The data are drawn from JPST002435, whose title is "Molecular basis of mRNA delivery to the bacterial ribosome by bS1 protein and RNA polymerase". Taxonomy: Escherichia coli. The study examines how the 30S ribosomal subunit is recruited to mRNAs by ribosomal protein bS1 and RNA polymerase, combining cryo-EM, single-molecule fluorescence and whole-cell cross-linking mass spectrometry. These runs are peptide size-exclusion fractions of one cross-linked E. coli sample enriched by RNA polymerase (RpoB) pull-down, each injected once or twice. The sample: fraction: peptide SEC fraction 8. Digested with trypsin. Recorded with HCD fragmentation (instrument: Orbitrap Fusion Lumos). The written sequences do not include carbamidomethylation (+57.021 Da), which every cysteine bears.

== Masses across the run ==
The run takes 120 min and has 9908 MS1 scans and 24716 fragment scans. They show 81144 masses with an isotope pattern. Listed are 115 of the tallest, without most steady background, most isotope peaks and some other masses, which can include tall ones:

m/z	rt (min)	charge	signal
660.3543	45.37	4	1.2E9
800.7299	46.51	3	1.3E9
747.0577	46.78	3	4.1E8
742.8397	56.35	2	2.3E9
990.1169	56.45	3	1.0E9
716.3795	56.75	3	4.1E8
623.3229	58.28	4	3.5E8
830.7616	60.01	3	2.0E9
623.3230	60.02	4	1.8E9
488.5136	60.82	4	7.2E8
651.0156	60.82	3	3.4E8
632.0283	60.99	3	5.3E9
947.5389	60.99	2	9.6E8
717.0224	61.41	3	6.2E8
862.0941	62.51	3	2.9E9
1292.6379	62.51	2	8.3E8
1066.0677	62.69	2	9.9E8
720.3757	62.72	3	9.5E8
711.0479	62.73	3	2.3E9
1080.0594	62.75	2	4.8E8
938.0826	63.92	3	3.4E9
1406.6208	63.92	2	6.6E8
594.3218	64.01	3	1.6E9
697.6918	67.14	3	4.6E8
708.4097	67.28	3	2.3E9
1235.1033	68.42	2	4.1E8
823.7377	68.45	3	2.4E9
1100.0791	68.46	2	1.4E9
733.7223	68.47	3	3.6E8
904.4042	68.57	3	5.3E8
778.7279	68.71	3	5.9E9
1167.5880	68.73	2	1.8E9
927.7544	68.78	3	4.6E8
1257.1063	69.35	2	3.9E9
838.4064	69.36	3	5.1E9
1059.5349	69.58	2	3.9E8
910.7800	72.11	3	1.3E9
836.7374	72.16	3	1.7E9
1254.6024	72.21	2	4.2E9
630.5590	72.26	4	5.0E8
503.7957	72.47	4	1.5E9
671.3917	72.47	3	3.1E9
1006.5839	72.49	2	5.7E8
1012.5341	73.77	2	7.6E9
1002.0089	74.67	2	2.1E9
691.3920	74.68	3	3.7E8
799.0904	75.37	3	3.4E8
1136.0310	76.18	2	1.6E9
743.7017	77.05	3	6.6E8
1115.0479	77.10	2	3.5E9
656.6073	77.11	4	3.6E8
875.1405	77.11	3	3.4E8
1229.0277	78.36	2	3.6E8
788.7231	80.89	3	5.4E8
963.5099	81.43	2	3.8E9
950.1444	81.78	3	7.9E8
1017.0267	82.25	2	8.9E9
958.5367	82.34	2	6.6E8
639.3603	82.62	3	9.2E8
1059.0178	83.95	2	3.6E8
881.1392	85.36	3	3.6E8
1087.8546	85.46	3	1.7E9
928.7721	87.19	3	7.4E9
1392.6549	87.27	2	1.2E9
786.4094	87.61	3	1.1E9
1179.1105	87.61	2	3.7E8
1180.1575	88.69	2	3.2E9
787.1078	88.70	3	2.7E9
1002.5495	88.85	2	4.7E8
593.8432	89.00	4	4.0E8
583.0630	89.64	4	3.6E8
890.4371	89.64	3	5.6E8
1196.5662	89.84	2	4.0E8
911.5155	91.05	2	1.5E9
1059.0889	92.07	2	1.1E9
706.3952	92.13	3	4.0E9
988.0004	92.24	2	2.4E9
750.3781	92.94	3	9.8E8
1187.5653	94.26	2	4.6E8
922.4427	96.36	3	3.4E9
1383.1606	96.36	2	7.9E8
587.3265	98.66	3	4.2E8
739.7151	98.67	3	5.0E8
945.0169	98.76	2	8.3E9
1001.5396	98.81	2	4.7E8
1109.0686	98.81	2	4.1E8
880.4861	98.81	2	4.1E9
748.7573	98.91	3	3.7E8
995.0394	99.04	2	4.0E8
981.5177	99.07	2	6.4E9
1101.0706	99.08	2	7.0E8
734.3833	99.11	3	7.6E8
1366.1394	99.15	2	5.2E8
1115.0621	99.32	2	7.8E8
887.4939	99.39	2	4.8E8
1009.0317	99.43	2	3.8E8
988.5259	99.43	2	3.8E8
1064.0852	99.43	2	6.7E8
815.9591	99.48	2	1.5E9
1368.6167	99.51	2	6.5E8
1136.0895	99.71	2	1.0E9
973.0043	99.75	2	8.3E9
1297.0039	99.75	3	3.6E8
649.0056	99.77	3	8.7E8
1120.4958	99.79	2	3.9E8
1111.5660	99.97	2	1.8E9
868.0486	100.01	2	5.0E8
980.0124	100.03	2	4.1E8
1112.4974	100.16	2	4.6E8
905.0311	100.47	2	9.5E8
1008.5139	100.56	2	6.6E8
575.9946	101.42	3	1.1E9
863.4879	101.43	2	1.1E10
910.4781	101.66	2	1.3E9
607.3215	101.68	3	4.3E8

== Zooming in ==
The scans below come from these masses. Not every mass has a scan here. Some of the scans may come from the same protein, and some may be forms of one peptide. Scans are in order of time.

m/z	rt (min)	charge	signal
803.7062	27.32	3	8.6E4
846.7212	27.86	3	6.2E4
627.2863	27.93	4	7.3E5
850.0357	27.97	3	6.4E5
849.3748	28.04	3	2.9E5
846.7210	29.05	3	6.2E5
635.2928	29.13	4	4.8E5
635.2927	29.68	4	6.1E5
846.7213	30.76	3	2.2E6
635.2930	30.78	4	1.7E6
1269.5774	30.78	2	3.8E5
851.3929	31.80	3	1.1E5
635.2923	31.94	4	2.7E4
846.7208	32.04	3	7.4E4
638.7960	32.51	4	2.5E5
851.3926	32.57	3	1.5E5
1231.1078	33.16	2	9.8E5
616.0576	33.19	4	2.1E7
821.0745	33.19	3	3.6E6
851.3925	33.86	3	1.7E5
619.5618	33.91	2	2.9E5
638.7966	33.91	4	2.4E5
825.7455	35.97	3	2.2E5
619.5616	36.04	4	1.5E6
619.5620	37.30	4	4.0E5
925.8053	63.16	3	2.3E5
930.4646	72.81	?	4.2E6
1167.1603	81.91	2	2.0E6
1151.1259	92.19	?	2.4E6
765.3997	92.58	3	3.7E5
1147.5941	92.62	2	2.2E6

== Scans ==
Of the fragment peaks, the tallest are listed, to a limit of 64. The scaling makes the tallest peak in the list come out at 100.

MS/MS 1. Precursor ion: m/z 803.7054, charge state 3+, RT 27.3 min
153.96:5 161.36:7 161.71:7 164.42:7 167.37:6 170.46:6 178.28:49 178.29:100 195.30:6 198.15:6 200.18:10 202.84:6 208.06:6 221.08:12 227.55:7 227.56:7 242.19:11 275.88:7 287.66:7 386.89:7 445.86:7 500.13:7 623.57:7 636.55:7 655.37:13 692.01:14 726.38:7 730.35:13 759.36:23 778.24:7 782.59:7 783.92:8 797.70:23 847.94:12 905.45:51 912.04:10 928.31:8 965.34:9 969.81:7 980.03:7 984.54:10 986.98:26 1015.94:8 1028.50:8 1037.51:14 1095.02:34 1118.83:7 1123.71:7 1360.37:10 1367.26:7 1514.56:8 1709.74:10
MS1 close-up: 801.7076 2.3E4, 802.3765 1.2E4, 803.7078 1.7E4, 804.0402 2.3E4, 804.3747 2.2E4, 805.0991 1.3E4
Ions assigned:
b17++	905.45
b20++	1095.02
b18++	986.98
precursor-H2O+++	797.70
b19++	1037.51
b5	655.37
y2	221.08
b16++	847.94
b9	984.54
b19-H2O++	1028.50
Best match: RFHTLSGGKPQVEGAEDYTDSD (prob. 90%)
Protein: Macrodomain Ori protein (maoP, P0ADN4)

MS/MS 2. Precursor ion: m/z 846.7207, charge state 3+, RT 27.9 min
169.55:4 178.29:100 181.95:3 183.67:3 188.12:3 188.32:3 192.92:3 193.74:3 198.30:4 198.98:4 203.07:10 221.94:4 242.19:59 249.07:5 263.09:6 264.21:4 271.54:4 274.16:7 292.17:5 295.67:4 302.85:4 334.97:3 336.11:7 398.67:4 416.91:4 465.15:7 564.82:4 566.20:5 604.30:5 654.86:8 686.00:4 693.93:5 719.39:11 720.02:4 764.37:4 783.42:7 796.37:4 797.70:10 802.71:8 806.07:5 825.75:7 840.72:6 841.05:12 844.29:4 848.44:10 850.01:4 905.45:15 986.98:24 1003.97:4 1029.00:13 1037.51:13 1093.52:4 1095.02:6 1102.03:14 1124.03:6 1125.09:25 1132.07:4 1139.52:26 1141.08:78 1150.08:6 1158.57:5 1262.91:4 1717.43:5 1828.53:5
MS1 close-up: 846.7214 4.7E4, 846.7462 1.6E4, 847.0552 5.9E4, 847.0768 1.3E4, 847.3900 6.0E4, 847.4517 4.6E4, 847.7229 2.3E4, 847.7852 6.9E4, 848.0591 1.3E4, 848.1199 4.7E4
Ions assigned: no ion series assigned
Best match: none found

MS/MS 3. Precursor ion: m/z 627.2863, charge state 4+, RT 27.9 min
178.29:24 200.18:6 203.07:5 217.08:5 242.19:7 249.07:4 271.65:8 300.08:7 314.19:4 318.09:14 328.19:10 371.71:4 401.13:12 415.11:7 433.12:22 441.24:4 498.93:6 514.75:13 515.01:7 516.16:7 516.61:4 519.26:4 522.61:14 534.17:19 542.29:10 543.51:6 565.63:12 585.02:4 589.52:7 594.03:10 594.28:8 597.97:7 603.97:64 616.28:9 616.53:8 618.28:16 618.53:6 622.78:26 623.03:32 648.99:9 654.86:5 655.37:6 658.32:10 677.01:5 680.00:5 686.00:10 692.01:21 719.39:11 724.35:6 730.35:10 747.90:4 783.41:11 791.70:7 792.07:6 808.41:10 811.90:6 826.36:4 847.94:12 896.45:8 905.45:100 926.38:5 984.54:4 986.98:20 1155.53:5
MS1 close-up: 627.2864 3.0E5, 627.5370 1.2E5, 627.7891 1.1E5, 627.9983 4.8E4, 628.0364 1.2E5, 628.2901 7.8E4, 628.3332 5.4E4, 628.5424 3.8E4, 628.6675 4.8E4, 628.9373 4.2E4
Ions assigned:
b17++	905.45
b17+++	603.97
precursor-NH3++++	623.03
precursor-H2O++++	622.78
y4	433.12
b19+++	692.01
b18++	986.98
y5	534.17
y3	318.09
b15+++	522.61
b16+++	565.63
b16++	847.94
int TDS[Dehydrated]D	401.13
b13++	719.39
b15++	783.41
b4	542.29
b18+++	658.32
b5++	328.19
b20+++	730.35
b17-H2O++	896.45
b4++	271.65
y4-H2O	415.11
y5-H2O	516.16
y3-H2O	300.08
b22+++	791.70
b5	655.37
b14+++	498.93
y18++	926.38
b12++	654.86
int TD	217.08
b9	984.54
b3	441.24
y2	249.07
b6++	371.71
b14++	747.90
Best match: RFHTLSGGKPQVEGAEDYTDS[Dehydrated]DD (prob. 45%); else RFHTLSGGKPQVEGAEDYTD[Dehydrated]SDD (prob. 15%); else RFHTLSGGKPQVEGAEDYTDSD[Dehydrated]D (prob. 10%); else RFHTLSGGKPQVEGAEDYTDSDD[Dehydrated] (prob. 10%)
The site of the modification is ambiguous.
Protein: Macrodomain Ori protein (maoP, P0ADN4)

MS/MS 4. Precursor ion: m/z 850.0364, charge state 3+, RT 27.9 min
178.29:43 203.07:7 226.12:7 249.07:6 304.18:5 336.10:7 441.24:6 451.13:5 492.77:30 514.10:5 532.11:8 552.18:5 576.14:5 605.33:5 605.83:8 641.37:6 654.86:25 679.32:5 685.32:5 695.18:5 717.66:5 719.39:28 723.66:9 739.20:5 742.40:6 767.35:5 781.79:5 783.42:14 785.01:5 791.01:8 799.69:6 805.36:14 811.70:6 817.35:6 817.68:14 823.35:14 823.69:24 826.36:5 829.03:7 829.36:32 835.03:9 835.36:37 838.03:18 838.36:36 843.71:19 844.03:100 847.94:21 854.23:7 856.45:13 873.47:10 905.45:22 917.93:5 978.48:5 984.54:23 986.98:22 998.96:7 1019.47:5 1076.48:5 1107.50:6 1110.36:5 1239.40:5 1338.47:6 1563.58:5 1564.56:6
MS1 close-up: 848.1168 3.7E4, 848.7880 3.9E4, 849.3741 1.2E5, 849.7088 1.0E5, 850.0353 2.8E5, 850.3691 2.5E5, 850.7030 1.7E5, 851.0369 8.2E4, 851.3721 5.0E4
Compared with scan 1, the neutral mass is about 138.99 Da heavier. Shared peaks include that scan's b9, b16++, b17++ and b18++.
Ions assigned:
precursor-H2O+++	844.03
b9++	492.77
b13++	719.39
b12++	654.86
b9	984.54
b18++	986.98
b17++	905.45
b16++	847.94
b15++	783.42
b8	856.45
int PQ	226.12
y7	854.23
y3	336.10
int SD	203.07
b6	742.40
y2	249.07
b3	441.24
y14	1564.56
y6	739.20
y5	576.14
b18-NH3++	978.48
b11++	605.33
b2	304.18
Best match: RFHTLSGGKPQVEGAEDYTDSDD + an aluminium ion in place of three protons (+23.958 Da) (site open) (prob. 90%)
Protein: Macrodomain Ori protein (maoP, P0ADN4)

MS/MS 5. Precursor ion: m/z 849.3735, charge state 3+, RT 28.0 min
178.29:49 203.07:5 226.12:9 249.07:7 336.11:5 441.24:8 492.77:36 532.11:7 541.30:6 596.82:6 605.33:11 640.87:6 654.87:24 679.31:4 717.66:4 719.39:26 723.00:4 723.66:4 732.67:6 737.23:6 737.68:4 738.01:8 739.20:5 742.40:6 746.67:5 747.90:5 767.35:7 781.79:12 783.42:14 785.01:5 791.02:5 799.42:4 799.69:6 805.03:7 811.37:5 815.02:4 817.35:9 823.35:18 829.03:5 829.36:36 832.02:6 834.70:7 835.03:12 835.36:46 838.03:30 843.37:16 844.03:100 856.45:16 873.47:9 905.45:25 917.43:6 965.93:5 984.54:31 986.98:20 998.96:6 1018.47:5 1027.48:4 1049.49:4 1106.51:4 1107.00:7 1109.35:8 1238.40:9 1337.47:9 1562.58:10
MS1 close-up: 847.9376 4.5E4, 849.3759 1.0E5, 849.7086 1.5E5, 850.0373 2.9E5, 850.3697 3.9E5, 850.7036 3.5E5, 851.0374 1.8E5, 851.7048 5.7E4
Compared with scan 4, this peptide measures about 1.99 Da lighter. Shared peaks include scan 4's b11++, b12++, b13++, b15++, b17++, b18++, y2 and y3. Moved by the same mass: that scan's y6 to 737.23, y14 to 1562.58.
Ions assigned:
b9++	492.77
b9	984.54
b13++	719.39
b17++	905.45
b12++	654.87
b18++	986.98
b8	856.45
precursor-H2O+++	843.37
b15++	783.42
b11++	605.33
y14	1562.58
y11	1238.40
y12	1337.47
y10	1109.35
b3	441.24
y2	249.07
b11-NH3++	596.82
y6	737.23
b6	742.40
b10++	541.30
b14++	747.90
y3	336.11
b7	799.42
Best match: RFHTLSGGKPQVEGAEDYTDSDD plus a sodium ion in place of a proton (+21.982 Da), site not determined (prob. 90%)
Protein: Macrodomain Ori protein (maoP, P0ADN4)

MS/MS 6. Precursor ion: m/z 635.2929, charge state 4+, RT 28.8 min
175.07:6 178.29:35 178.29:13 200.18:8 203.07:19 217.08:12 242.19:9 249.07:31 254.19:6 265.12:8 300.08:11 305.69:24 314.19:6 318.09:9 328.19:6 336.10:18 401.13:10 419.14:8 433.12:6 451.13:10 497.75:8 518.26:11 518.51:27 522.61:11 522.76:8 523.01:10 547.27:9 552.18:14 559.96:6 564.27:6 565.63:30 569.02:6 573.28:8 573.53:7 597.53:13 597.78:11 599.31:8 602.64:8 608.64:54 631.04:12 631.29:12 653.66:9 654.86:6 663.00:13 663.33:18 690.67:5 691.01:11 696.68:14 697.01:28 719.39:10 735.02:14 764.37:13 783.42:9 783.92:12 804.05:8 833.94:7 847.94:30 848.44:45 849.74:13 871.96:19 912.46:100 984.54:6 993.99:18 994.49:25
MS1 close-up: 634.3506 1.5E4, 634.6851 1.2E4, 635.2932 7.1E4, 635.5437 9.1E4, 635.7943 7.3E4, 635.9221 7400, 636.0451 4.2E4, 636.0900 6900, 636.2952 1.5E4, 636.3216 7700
Ions assigned: no ion series assigned
Best match: not identified

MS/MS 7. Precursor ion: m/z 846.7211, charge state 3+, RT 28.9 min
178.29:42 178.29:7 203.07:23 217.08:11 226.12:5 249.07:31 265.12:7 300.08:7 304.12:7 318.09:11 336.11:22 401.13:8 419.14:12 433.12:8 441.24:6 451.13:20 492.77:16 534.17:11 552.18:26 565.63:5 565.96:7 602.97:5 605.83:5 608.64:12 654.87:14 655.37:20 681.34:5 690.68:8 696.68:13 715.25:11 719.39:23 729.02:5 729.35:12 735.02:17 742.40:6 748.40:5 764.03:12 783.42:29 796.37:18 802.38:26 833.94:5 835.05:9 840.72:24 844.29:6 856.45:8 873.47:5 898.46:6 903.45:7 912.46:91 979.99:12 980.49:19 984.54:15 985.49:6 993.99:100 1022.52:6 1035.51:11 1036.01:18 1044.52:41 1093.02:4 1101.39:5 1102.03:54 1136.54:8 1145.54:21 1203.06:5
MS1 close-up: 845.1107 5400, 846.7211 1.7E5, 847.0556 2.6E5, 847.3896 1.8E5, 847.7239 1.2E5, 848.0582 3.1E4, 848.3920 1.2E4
Ions assigned: no ion series assigned
Best match: none found

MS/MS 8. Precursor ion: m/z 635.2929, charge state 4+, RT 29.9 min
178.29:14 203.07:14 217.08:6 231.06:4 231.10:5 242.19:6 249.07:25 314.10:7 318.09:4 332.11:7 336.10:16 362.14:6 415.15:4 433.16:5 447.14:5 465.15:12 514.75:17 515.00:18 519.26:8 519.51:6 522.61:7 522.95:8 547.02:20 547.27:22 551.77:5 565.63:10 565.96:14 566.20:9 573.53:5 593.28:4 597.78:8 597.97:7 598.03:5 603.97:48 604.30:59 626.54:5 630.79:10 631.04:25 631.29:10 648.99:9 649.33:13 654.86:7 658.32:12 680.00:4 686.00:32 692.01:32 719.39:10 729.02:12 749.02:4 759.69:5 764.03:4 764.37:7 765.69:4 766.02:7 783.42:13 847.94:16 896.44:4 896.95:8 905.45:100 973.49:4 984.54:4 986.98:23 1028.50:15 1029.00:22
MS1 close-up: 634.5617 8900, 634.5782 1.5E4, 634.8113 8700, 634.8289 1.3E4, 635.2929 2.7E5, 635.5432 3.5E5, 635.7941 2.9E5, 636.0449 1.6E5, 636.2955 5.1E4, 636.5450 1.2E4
Ions assigned: no ion series assigned
Best match: no confident match

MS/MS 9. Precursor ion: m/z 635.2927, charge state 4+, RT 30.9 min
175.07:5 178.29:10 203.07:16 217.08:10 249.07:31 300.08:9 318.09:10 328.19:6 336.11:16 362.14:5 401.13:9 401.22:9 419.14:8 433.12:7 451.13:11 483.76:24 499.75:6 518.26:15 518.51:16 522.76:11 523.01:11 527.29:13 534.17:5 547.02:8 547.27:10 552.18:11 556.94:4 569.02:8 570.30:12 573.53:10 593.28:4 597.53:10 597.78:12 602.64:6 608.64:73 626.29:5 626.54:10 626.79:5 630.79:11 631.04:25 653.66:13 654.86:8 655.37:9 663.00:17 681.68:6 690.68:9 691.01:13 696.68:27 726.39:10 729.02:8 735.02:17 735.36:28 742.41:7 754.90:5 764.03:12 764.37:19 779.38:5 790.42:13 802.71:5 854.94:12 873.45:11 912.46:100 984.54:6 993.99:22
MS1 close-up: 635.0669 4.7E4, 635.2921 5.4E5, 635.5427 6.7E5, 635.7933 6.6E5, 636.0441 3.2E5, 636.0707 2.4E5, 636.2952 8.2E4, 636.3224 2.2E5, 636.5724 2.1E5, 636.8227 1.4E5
Against scan 5, this peptide measures about 7.96 Da lighter. The peaks in common include that scan's b9, b12++, y2 and y3.
Ions assigned:
b17++	912.46
b17+++	608.64
y2	249.07
b20+++ isotope	735.36
b19+++	696.68
precursor-NH3++++	631.04
b18++	993.99
b21+++ isotope	764.37
b18+++	663.00
b20+++	735.02
y3	336.11
int DS	203.07
b15+++	527.29
b15++	790.42
b16+++	570.30
b21+++	764.03
b16++	854.94
precursor-H2O++++	630.79
y5	552.18
y4	451.13
y3-H2O	318.09
b13++	726.39
int TD	217.08
b5	655.37
b12++	654.86
int TDSD	419.14
y4-H2O	433.12
b5++	328.19
b9	984.54
b14++	754.90
y5-H2O	534.17
int DS-CO	175.07
Best match: RFHTLSGGKPQVE[Methyl]GAEDYTDSDD (prob. 90%)
Protein: Macrodomain Ori protein (maoP, P0ADN4)

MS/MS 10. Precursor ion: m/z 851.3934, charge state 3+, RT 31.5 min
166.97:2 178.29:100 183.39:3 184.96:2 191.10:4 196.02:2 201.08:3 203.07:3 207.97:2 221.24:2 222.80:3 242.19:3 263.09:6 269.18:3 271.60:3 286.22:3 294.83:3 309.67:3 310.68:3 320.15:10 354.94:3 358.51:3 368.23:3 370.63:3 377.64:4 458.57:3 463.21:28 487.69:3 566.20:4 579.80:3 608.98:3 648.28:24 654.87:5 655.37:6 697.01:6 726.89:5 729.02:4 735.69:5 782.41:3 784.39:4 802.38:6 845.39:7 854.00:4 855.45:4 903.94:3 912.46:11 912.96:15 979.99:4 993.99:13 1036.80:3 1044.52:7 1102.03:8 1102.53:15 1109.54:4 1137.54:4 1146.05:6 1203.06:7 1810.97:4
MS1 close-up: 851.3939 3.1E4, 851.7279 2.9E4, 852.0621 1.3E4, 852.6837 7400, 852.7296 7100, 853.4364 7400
Ions assigned: no ion series assigned
Best match: no confident match

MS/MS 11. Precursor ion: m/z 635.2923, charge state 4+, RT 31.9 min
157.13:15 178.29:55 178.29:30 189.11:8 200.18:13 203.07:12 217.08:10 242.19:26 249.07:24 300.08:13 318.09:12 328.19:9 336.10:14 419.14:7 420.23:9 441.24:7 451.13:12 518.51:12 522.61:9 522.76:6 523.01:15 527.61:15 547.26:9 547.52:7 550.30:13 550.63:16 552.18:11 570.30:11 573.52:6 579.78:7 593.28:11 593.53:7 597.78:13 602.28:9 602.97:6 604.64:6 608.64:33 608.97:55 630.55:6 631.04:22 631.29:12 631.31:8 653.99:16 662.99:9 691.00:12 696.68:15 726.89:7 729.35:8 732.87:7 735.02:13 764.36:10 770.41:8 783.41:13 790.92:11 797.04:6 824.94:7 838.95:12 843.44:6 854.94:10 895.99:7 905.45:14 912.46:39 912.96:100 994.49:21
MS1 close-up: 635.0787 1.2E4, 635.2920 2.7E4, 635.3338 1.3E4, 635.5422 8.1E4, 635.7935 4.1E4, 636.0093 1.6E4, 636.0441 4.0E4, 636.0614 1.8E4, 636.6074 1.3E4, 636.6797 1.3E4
Ions assigned:
b17+++ isotope	608.97
b17++	912.46
b17+++	608.64
y2	249.07
precursor-NH3++++	631.04
b19+++	696.68
y3	336.10
b20+++	735.02
b15++	783.41
y3-H2O	318.09
y4	451.13
precursor-NH3++++ isotope	631.29
y5	552.18
b16+++	570.30
b16++	854.94
b15+++	522.61
b18+++	662.99
b5++	328.19
int TDSD	419.14
b3	441.24
Best match: RFHTLSGGKPQVEGAE[Methyl]DYTDSDD (prob. 30%)
Protein: Macrodomain Ori protein (maoP, P0ADN4), if the peptide is right

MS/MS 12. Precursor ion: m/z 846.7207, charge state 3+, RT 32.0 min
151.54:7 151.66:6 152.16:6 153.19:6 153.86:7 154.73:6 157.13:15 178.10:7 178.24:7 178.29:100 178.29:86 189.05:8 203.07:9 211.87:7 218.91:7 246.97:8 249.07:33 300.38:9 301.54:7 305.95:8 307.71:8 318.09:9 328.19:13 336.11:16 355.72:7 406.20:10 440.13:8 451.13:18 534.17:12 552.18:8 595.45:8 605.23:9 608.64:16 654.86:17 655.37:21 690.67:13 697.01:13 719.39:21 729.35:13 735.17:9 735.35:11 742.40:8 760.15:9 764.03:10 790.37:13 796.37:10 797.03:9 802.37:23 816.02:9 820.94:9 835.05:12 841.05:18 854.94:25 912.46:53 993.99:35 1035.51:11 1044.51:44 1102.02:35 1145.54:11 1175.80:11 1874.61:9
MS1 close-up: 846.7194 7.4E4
Ions assigned:
b17++	912.46
b19++	1044.51
b18++	993.99
b20++	1102.02
y2	249.07
b16++	854.94
b5	655.37
b13++	719.39
precursor-NH3+++	841.05
y4	451.13
b12++	654.86
y3	336.11
b5++	328.19
y5-H2O	534.17
b19-H2O++	1035.51
b21++	1145.54
y3-H2O	318.09
int DS	203.07
b6	742.40
y5	552.18
Best match: RFHTLSGGKPQVEGAE[Methyl]DYTDSDD (prob. 35%)
Protein: Macrodomain Ori protein (maoP, P0ADN4), if the peptide is right

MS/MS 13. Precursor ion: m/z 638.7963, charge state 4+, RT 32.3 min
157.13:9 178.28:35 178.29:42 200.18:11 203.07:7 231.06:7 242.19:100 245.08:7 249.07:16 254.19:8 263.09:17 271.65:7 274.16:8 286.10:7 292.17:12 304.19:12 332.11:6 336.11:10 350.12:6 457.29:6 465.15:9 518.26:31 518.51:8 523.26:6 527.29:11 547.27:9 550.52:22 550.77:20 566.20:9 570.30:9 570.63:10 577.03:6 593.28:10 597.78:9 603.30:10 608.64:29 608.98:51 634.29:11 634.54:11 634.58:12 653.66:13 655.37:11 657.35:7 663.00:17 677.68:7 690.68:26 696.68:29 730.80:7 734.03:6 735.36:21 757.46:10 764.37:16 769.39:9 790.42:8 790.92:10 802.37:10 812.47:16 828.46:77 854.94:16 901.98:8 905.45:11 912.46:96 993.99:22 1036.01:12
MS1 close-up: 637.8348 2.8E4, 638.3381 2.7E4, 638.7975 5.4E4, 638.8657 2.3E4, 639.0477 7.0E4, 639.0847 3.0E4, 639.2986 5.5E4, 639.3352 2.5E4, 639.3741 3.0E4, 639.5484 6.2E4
Ions assigned: no ion series assigned
Best match: unknown

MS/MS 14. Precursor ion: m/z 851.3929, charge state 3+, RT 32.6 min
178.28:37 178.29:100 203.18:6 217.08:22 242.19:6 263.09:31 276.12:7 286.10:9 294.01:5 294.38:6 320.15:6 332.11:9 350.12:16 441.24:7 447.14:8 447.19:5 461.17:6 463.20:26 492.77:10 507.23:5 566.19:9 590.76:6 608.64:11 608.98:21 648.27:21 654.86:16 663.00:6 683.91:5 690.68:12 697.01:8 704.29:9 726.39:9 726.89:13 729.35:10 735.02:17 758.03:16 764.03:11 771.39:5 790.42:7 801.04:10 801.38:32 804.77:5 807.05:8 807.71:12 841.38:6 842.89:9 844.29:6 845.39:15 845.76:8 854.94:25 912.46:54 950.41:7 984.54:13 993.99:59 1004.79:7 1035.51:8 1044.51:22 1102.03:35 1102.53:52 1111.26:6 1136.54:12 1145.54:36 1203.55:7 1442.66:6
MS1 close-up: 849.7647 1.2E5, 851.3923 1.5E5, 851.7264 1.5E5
Ions assigned: no ion series assigned
Best match: unknown

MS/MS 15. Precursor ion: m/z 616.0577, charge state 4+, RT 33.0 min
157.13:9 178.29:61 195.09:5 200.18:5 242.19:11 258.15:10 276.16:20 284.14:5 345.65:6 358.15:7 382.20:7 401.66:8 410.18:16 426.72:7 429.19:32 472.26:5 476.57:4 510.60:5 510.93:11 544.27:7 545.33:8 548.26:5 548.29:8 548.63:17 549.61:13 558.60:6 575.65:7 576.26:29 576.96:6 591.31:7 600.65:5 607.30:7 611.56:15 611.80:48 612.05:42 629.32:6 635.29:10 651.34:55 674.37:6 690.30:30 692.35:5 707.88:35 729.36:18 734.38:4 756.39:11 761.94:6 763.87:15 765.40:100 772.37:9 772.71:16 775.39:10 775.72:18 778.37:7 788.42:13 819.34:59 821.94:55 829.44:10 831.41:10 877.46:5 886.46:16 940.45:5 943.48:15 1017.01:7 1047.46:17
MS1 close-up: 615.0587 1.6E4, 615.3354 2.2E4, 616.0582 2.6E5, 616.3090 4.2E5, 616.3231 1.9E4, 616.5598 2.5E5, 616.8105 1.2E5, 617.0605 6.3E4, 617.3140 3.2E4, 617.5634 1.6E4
Ions assigned:
y13++	765.40
b7	819.34
y11++	651.34
y14++	821.94
precursor-NH3++++	611.80
precursor-NH3++++ isotope	612.05
y12++	707.88
b4	429.19
b6	690.30
b5	576.26
y2	276.16
b19+++	729.36
y20+++ isotope	775.72
b9	1047.46
y15++	886.46
b20+++ isotope	772.71
b7++	410.18
y16++	943.48
precursor-H2O++++	611.56
y19+++	756.39
y20+++	775.39
y2-H2O	258.15
y7	831.41
y5	635.29
b20+++	772.37
b7-NH3++	401.66
y14+++	548.29
y17++	1017.01
b14+++	544.27
y15+++	591.31
b3	358.15
y16+++	629.32
b6++	345.65
y15-H2O++	877.46
y12+++	472.26
y13+++	510.60
b2	195.09
a5	548.26
Best match: HGYAFNELDLGKREPVTEEEK (prob. 99%)
Protein: Macrodomain Ori protein (maoP, P0ADN4)

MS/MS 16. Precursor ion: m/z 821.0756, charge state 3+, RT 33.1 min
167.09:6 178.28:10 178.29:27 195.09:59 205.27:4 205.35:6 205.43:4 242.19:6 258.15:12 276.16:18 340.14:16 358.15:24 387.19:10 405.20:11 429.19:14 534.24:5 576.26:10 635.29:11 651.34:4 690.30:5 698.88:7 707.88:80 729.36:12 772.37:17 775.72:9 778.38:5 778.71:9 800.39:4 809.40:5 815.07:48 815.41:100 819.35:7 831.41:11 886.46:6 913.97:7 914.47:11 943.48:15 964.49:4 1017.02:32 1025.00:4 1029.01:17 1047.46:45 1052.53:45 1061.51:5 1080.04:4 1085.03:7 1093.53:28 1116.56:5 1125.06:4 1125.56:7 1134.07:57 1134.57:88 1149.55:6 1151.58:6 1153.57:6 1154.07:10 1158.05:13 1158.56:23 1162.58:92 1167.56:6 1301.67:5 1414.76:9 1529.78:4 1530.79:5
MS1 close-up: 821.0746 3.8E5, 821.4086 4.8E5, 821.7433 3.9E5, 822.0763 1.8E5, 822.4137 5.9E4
Same neutral mass as scan 15, in a different charge state and at about the same time. Recurring here: scan 15's y2, y5, y7, y11++, y12++, y15++, y16++ and y17++.
Ions assigned:
precursor-NH3+++	815.41
y20++	1162.58
y19++ isotope	1134.57
y12++	707.88
b2	195.09
y19++	1134.07
precursor-H2O+++	815.07
b9	1047.46
y18++	1052.53
y17++	1017.02
b19++	1093.53
b3	358.15
b20++ isotope	1158.56
y2	276.16
b18++	1029.01
b3-H2O	340.14
y16++	943.48
b4	429.19
b20++	1158.05
y2-H2O	258.15
y3	405.20
b16++ isotope	914.47
y7	831.41
y5	635.29
y3-H2O	387.19
b5	576.26
y20-NH3++	1154.07
y12	1414.76
y12-H2O++	698.88
y19-NH3++	1125.56
b19-NH3++	1085.03
b16++	913.97
b7	819.35
a2	167.09
y15++	886.46
y20-H2O++	1153.57
b20-NH3++	1149.55
y13 isotope	1530.79
y11	1301.67
y4	534.24
b6	690.30
y9	1116.56
b17++	964.49
y19-H2O++	1125.06
y11++	651.34
y13	1529.78
Best match: HGYAFNELDLGKREPVTEEEK (prob. 99%)
Protein: Macrodomain Ori protein (maoP, P0ADN4)

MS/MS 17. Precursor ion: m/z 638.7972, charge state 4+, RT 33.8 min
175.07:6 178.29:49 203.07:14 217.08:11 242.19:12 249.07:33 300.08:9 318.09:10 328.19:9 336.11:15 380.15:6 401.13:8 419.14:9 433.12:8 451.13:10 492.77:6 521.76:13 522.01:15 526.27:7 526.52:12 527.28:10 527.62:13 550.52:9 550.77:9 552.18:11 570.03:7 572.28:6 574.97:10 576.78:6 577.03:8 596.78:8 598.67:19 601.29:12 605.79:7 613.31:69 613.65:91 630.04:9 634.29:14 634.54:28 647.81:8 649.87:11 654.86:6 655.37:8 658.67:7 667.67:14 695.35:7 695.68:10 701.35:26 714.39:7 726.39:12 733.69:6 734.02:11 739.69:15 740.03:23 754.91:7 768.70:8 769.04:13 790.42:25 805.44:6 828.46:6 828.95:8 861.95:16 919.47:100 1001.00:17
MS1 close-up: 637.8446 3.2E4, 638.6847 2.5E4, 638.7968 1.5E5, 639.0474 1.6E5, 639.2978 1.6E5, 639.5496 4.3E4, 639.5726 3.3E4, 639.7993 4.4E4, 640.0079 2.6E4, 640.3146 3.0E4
Relative to scan 9, the neutral mass is about 14.02 Da heavier. Shared peaks include scan 9's b13++, b14++, b15++, b15+++, y2, y3, y4 and y5. Moved by the same mass, divided by the ion's charge: that scan's b16++ to 861.95, b16+++ to 574.97, b17++ to 919.47, b17+++ to 613.31, b18++ to 1001.00.
Ions assigned:
b17++	919.47
b17+++ isotope	613.65
b17+++	613.31
y2	249.07
precursor-NH3++++	634.54
b19+++	701.35
b15++	790.42
b20+++ isotope	740.03
b18++	1001.00
b16++	861.95
b20+++	739.69
y3	336.11
int DS	203.07
precursor-H2O++++	634.29
b18+++	667.67
b15+++ isotope	527.62
b21+++ isotope	769.04
b13++	726.39
y5	552.18
int TD	217.08
b15+++	527.28
y3-H2O	318.09
b16+++	574.97
y4	451.13
int TDSD	419.14
b5++	328.19
b21+++	768.70
y4-H2O	433.12
b5	655.37
b14++	754.91
b9++	492.77
b12++	654.86
int DYT	380.15
int DS-CO	175.07
Best match: RFHTLSGGKPQVE[Methyl]GAE[Methyl]DYTDSDD (prob. 85%)
Protein: Macrodomain Ori protein (maoP, P0ADN4)

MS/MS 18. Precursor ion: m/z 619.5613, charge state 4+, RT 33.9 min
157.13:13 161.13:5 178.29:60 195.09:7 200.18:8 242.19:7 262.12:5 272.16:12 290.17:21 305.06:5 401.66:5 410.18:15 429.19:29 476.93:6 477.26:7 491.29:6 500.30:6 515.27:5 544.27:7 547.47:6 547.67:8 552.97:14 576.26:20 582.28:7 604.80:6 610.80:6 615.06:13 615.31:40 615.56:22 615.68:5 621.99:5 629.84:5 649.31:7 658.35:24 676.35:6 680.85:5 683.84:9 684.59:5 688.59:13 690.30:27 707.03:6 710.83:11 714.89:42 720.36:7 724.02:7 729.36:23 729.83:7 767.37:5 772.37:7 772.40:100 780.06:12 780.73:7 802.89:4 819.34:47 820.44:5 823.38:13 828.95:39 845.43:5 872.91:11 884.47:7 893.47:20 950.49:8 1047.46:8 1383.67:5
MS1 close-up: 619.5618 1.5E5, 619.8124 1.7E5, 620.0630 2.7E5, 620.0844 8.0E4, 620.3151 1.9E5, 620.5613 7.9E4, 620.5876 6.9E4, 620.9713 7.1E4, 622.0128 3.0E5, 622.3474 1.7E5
Ions assigned: no ion series assigned
Best match: unknown

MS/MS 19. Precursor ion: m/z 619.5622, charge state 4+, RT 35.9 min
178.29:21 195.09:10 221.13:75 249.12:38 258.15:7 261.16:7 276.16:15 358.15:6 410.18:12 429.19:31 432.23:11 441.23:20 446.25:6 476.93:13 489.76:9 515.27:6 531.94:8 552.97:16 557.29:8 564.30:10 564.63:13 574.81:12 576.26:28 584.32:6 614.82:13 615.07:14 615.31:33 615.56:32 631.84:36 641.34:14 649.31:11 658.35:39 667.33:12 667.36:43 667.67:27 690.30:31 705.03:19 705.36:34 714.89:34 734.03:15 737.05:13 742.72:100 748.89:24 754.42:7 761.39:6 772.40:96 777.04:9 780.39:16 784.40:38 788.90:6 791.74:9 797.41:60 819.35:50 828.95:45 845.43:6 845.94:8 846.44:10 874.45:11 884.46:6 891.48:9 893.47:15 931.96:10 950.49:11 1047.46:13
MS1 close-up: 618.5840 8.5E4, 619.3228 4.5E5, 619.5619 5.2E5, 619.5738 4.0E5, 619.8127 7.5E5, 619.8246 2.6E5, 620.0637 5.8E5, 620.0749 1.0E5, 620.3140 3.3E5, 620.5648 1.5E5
Ions assigned:
y13++	772.40
b7	819.35
y14++	828.95
y11++	658.35
y12++	714.89
precursor-NH3++++	615.31
precursor-NH3++++ isotope	615.56
b6	690.30
b4	429.19
b5	576.26
y14+++	552.97
b19+++	734.03
y2	276.16
y15++	893.47
b9	1047.46
y12+++	476.93
b7++	410.18
y16++	950.49
y5	649.31
b2	195.09
b20+++	777.04
y2-H2O	258.15
b3	358.15
y7	845.43
y13+++	515.27
y15-H2O++	884.46
Best match: HGYAFNELDLGKREPVTE[Methyl]EEK (prob. 45%); else HGYAFNELDLGKREPVTEE[Methyl]EK (prob. 45%)
The site of the modification is ambiguous.
Protein: Macrodomain Ori protein (maoP, P0ADN4)

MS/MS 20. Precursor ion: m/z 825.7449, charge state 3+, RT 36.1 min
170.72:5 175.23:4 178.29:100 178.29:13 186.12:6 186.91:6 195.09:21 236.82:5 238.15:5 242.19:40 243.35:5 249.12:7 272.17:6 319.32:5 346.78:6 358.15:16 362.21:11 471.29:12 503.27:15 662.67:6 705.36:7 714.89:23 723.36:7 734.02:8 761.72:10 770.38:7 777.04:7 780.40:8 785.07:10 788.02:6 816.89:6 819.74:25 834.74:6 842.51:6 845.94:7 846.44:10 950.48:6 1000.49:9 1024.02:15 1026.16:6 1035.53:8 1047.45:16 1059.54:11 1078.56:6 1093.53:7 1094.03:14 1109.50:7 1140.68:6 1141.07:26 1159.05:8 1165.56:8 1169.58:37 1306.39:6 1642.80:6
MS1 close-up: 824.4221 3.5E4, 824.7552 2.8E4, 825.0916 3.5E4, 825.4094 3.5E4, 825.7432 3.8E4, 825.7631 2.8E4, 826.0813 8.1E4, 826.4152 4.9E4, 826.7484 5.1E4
Ions assigned: no ion series assigned
Best match: unassigned

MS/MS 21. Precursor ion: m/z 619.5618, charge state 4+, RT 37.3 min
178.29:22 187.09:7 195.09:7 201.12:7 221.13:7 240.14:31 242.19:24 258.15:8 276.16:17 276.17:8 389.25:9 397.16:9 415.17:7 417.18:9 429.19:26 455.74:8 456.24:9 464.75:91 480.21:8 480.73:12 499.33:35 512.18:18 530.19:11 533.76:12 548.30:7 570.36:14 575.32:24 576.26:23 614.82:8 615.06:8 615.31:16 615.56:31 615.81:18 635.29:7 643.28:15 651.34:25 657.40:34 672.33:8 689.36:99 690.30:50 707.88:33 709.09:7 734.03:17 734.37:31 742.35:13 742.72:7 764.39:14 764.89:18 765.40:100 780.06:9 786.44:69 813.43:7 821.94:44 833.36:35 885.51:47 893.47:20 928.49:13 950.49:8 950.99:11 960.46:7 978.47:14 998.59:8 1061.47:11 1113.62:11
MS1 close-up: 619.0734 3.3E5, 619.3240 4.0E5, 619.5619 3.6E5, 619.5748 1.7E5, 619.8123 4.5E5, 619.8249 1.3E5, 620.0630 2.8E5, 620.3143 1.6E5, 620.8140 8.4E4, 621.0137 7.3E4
Against scan 16, the neutral mass is about 14.01 Da heavier. Shared peaks include scan 16's b2, b4, b5, b6, y2, y5, y11++ and y12++. Moved by the same mass, divided by the ion's charge: scan 16's b7 to 833.36, b9 to 1061.47, y15++ to 893.47, y16++ to 950.49.
Ions assigned:
y13++	765.40
b6	690.30
y14++	821.94
b7	833.36
y12++	707.88
y6	734.37
precursor-NH3++++ isotope	615.56
b4	429.19
y11++	651.34
b5	576.26
y15++	893.47
precursor-NH3++++ 2nd isotope	615.81
b19+++	734.03
y2	276.16
precursor-NH3++++	615.31
y8++	480.73
b9	1061.47
y16++ isotope	950.99
y20+++	780.06
b7++	417.18
y2-H2O	258.15
precursor-H2O++++	615.06
y16++	950.49
y5	635.29
int VT	201.12
y8	960.46
y14+++	548.30
b2	195.09
Best match: HGYAFNE[Methyl]LDLGKREPVTEEEK (prob. 90%)
Protein: Macrodomain Ori protein (maoP, P0ADN4)

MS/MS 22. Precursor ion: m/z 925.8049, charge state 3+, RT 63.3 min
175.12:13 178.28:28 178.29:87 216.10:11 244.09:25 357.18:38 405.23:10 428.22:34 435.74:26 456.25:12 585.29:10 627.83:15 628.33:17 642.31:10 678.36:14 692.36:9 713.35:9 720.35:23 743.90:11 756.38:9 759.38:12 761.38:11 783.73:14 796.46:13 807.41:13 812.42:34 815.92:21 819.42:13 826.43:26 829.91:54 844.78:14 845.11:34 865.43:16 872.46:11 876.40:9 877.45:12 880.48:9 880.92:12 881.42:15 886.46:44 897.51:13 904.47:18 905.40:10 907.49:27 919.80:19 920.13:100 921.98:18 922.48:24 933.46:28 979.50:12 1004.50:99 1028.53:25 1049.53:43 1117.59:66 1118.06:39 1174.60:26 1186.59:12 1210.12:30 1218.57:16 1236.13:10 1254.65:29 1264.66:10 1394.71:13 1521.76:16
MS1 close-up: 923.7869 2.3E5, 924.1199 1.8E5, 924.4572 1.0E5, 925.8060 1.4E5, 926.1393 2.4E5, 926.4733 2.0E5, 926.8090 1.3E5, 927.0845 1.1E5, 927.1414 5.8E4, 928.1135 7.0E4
Ions assigned:
precursor-NH3+++	920.13
y8	1004.50
y9	1117.59
b14++	829.91
b15++	886.46
y17++	1049.53
y18++	1118.06
b3	357.18
b4	428.22
y21+++ isotope	845.11
y20++	1210.12
y10	1254.65
y7	933.46
y19++	1174.60
b18++	1028.53
b2	244.09
b16++ isotope	922.48
y5	720.35
precursor-H2O+++	919.80
b16++	921.98
y10++ isotope	628.33
b13	1521.76
y10++	627.83
y21+++	844.78
b6	678.36
y6	819.42
y1	175.12
y14++	877.45
a2	216.10
b13++	761.38
y3	405.23
b11	1264.66
y12++	756.38
Best match: NELALHSKEELEQHLANVWEVMR (prob. 99%)
Protein: L-serine dehydratase 2 (sdaB, P30744)

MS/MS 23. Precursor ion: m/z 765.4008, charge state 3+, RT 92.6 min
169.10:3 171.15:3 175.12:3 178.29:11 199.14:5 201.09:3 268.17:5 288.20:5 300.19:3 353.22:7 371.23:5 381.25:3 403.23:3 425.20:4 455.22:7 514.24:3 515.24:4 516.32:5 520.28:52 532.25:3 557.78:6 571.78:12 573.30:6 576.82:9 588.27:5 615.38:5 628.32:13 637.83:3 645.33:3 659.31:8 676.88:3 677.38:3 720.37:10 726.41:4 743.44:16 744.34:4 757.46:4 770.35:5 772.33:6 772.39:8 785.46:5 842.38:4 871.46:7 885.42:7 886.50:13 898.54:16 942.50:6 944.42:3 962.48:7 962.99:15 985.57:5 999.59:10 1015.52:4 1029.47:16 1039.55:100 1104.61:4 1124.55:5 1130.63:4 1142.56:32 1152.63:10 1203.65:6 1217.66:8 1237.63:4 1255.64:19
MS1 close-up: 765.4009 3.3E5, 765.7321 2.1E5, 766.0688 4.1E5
Ions assigned:
y9	1039.55
y9++	520.28
b12	1142.56
b13	1255.64
b11	1029.47
y18++ isotope	962.99
y10	1152.63
y10++	576.82
y6	772.39
y5	659.31
y7	871.46
b4-H2O	353.22
y18++	962.48
y8	942.50
b4	371.23
b2	199.14
b12-H2O	1124.55
int PAV	268.17
y4	588.27
b13-H2O	1237.63
y3	425.20
int AP	169.10
b3	300.19
int GIIP	381.25
a2	171.15
Best match: VVTAPTN[Deamidated]GACGIIPAVLAYYDK (prob. 90%)
Protein: L-serine dehydratase 2 (sdaB, P30744) (or a close relative)

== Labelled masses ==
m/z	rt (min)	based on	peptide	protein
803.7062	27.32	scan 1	RFHTLSGGKPQVEGAEDYTDSD	maoP
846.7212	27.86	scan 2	not assigned	-
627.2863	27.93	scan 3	RFHTLSGGKPQVEGAEDYTDS[Dehydrated]DD (site uncertain)	maoP
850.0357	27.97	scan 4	RFHTLSGGKPQVEGAEDYTDSDD with an aluminium ion in place of three protons (+23.958 Da) (unlocalised)	maoP
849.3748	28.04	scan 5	RFHTLSGGKPQVEGAEDYTDSDD and a sodium ion in place of a proton (+21.982 Da), position not fixed by the fragments	maoP
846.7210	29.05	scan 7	not assigned	-
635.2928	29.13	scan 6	not assigned	-
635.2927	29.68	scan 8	not assigned	-
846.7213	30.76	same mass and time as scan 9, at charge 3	RFHTLSGGKPQVE[Methyl]GAEDYTDSDD	maoP
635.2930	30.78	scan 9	RFHTLSGGKPQVE[Methyl]GAEDYTDSDD	maoP
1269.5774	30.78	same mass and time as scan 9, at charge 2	RFHTLSGGKPQVE[Methyl]GAEDYTDSDD	maoP
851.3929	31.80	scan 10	not assigned	-
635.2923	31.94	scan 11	RFHTLSGGKPQVEGAE[Methyl]DYTDSDD (only a guess)	maoP, if the peptide is right
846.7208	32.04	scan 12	RFHTLSGGKPQVEGAE[Methyl]DYTDSDD (only a guess)	maoP, if the peptide is right
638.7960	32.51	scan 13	not assigned	-
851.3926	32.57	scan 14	not assigned	-
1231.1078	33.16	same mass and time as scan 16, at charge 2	HGYAFNELDLGKREPVTEEEK	maoP
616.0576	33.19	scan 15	HGYAFNELDLGKREPVTEEEK	maoP
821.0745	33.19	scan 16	HGYAFNELDLGKREPVTEEEK	maoP
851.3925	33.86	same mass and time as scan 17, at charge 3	RFHTLSGGKPQVE[Methyl]GAE[Methyl]DYTDSDD	maoP
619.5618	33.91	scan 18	not assigned	-
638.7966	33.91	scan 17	RFHTLSGGKPQVE[Methyl]GAE[Methyl]DYTDSDD	maoP
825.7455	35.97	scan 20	not assigned	-
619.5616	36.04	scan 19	HGYAFNELDLGKREPVTE[Methyl]EEK (site uncertain)	maoP
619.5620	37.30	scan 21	HGYAFNE[Methyl]LDLGKREPVTEEEK	maoP
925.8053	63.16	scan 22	NELALHSKEELEQHLANVWEVMR	sdaB
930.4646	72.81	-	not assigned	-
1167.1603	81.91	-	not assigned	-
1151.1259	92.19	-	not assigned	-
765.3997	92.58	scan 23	VVTAPTN[Deamidated]GACGIIPAVLAYYDK	sdaB (or a close relative)
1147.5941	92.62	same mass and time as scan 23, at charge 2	VVTAPTN[Deamidated]GACGIIPAVLAYYDK	sdaB (or a close relative)

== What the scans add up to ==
- Scans 1, 3, 4, 5, 9, 15, 16, 17, 19 and 21: 3 peptides of Macrodomain Ori protein (maoP, P0ADN4). These scans cover residues 38-58 and 90-112 of its 112 residues. Scans 11 and 12 may belong here too.
- Scans 22 and 23: 2 peptides of L-serine dehydratase 2 (sdaB, P30744). These scans cover residues 195-217 and 281-302 of its 455 residues. 1 of the peptides could also come from a close relative.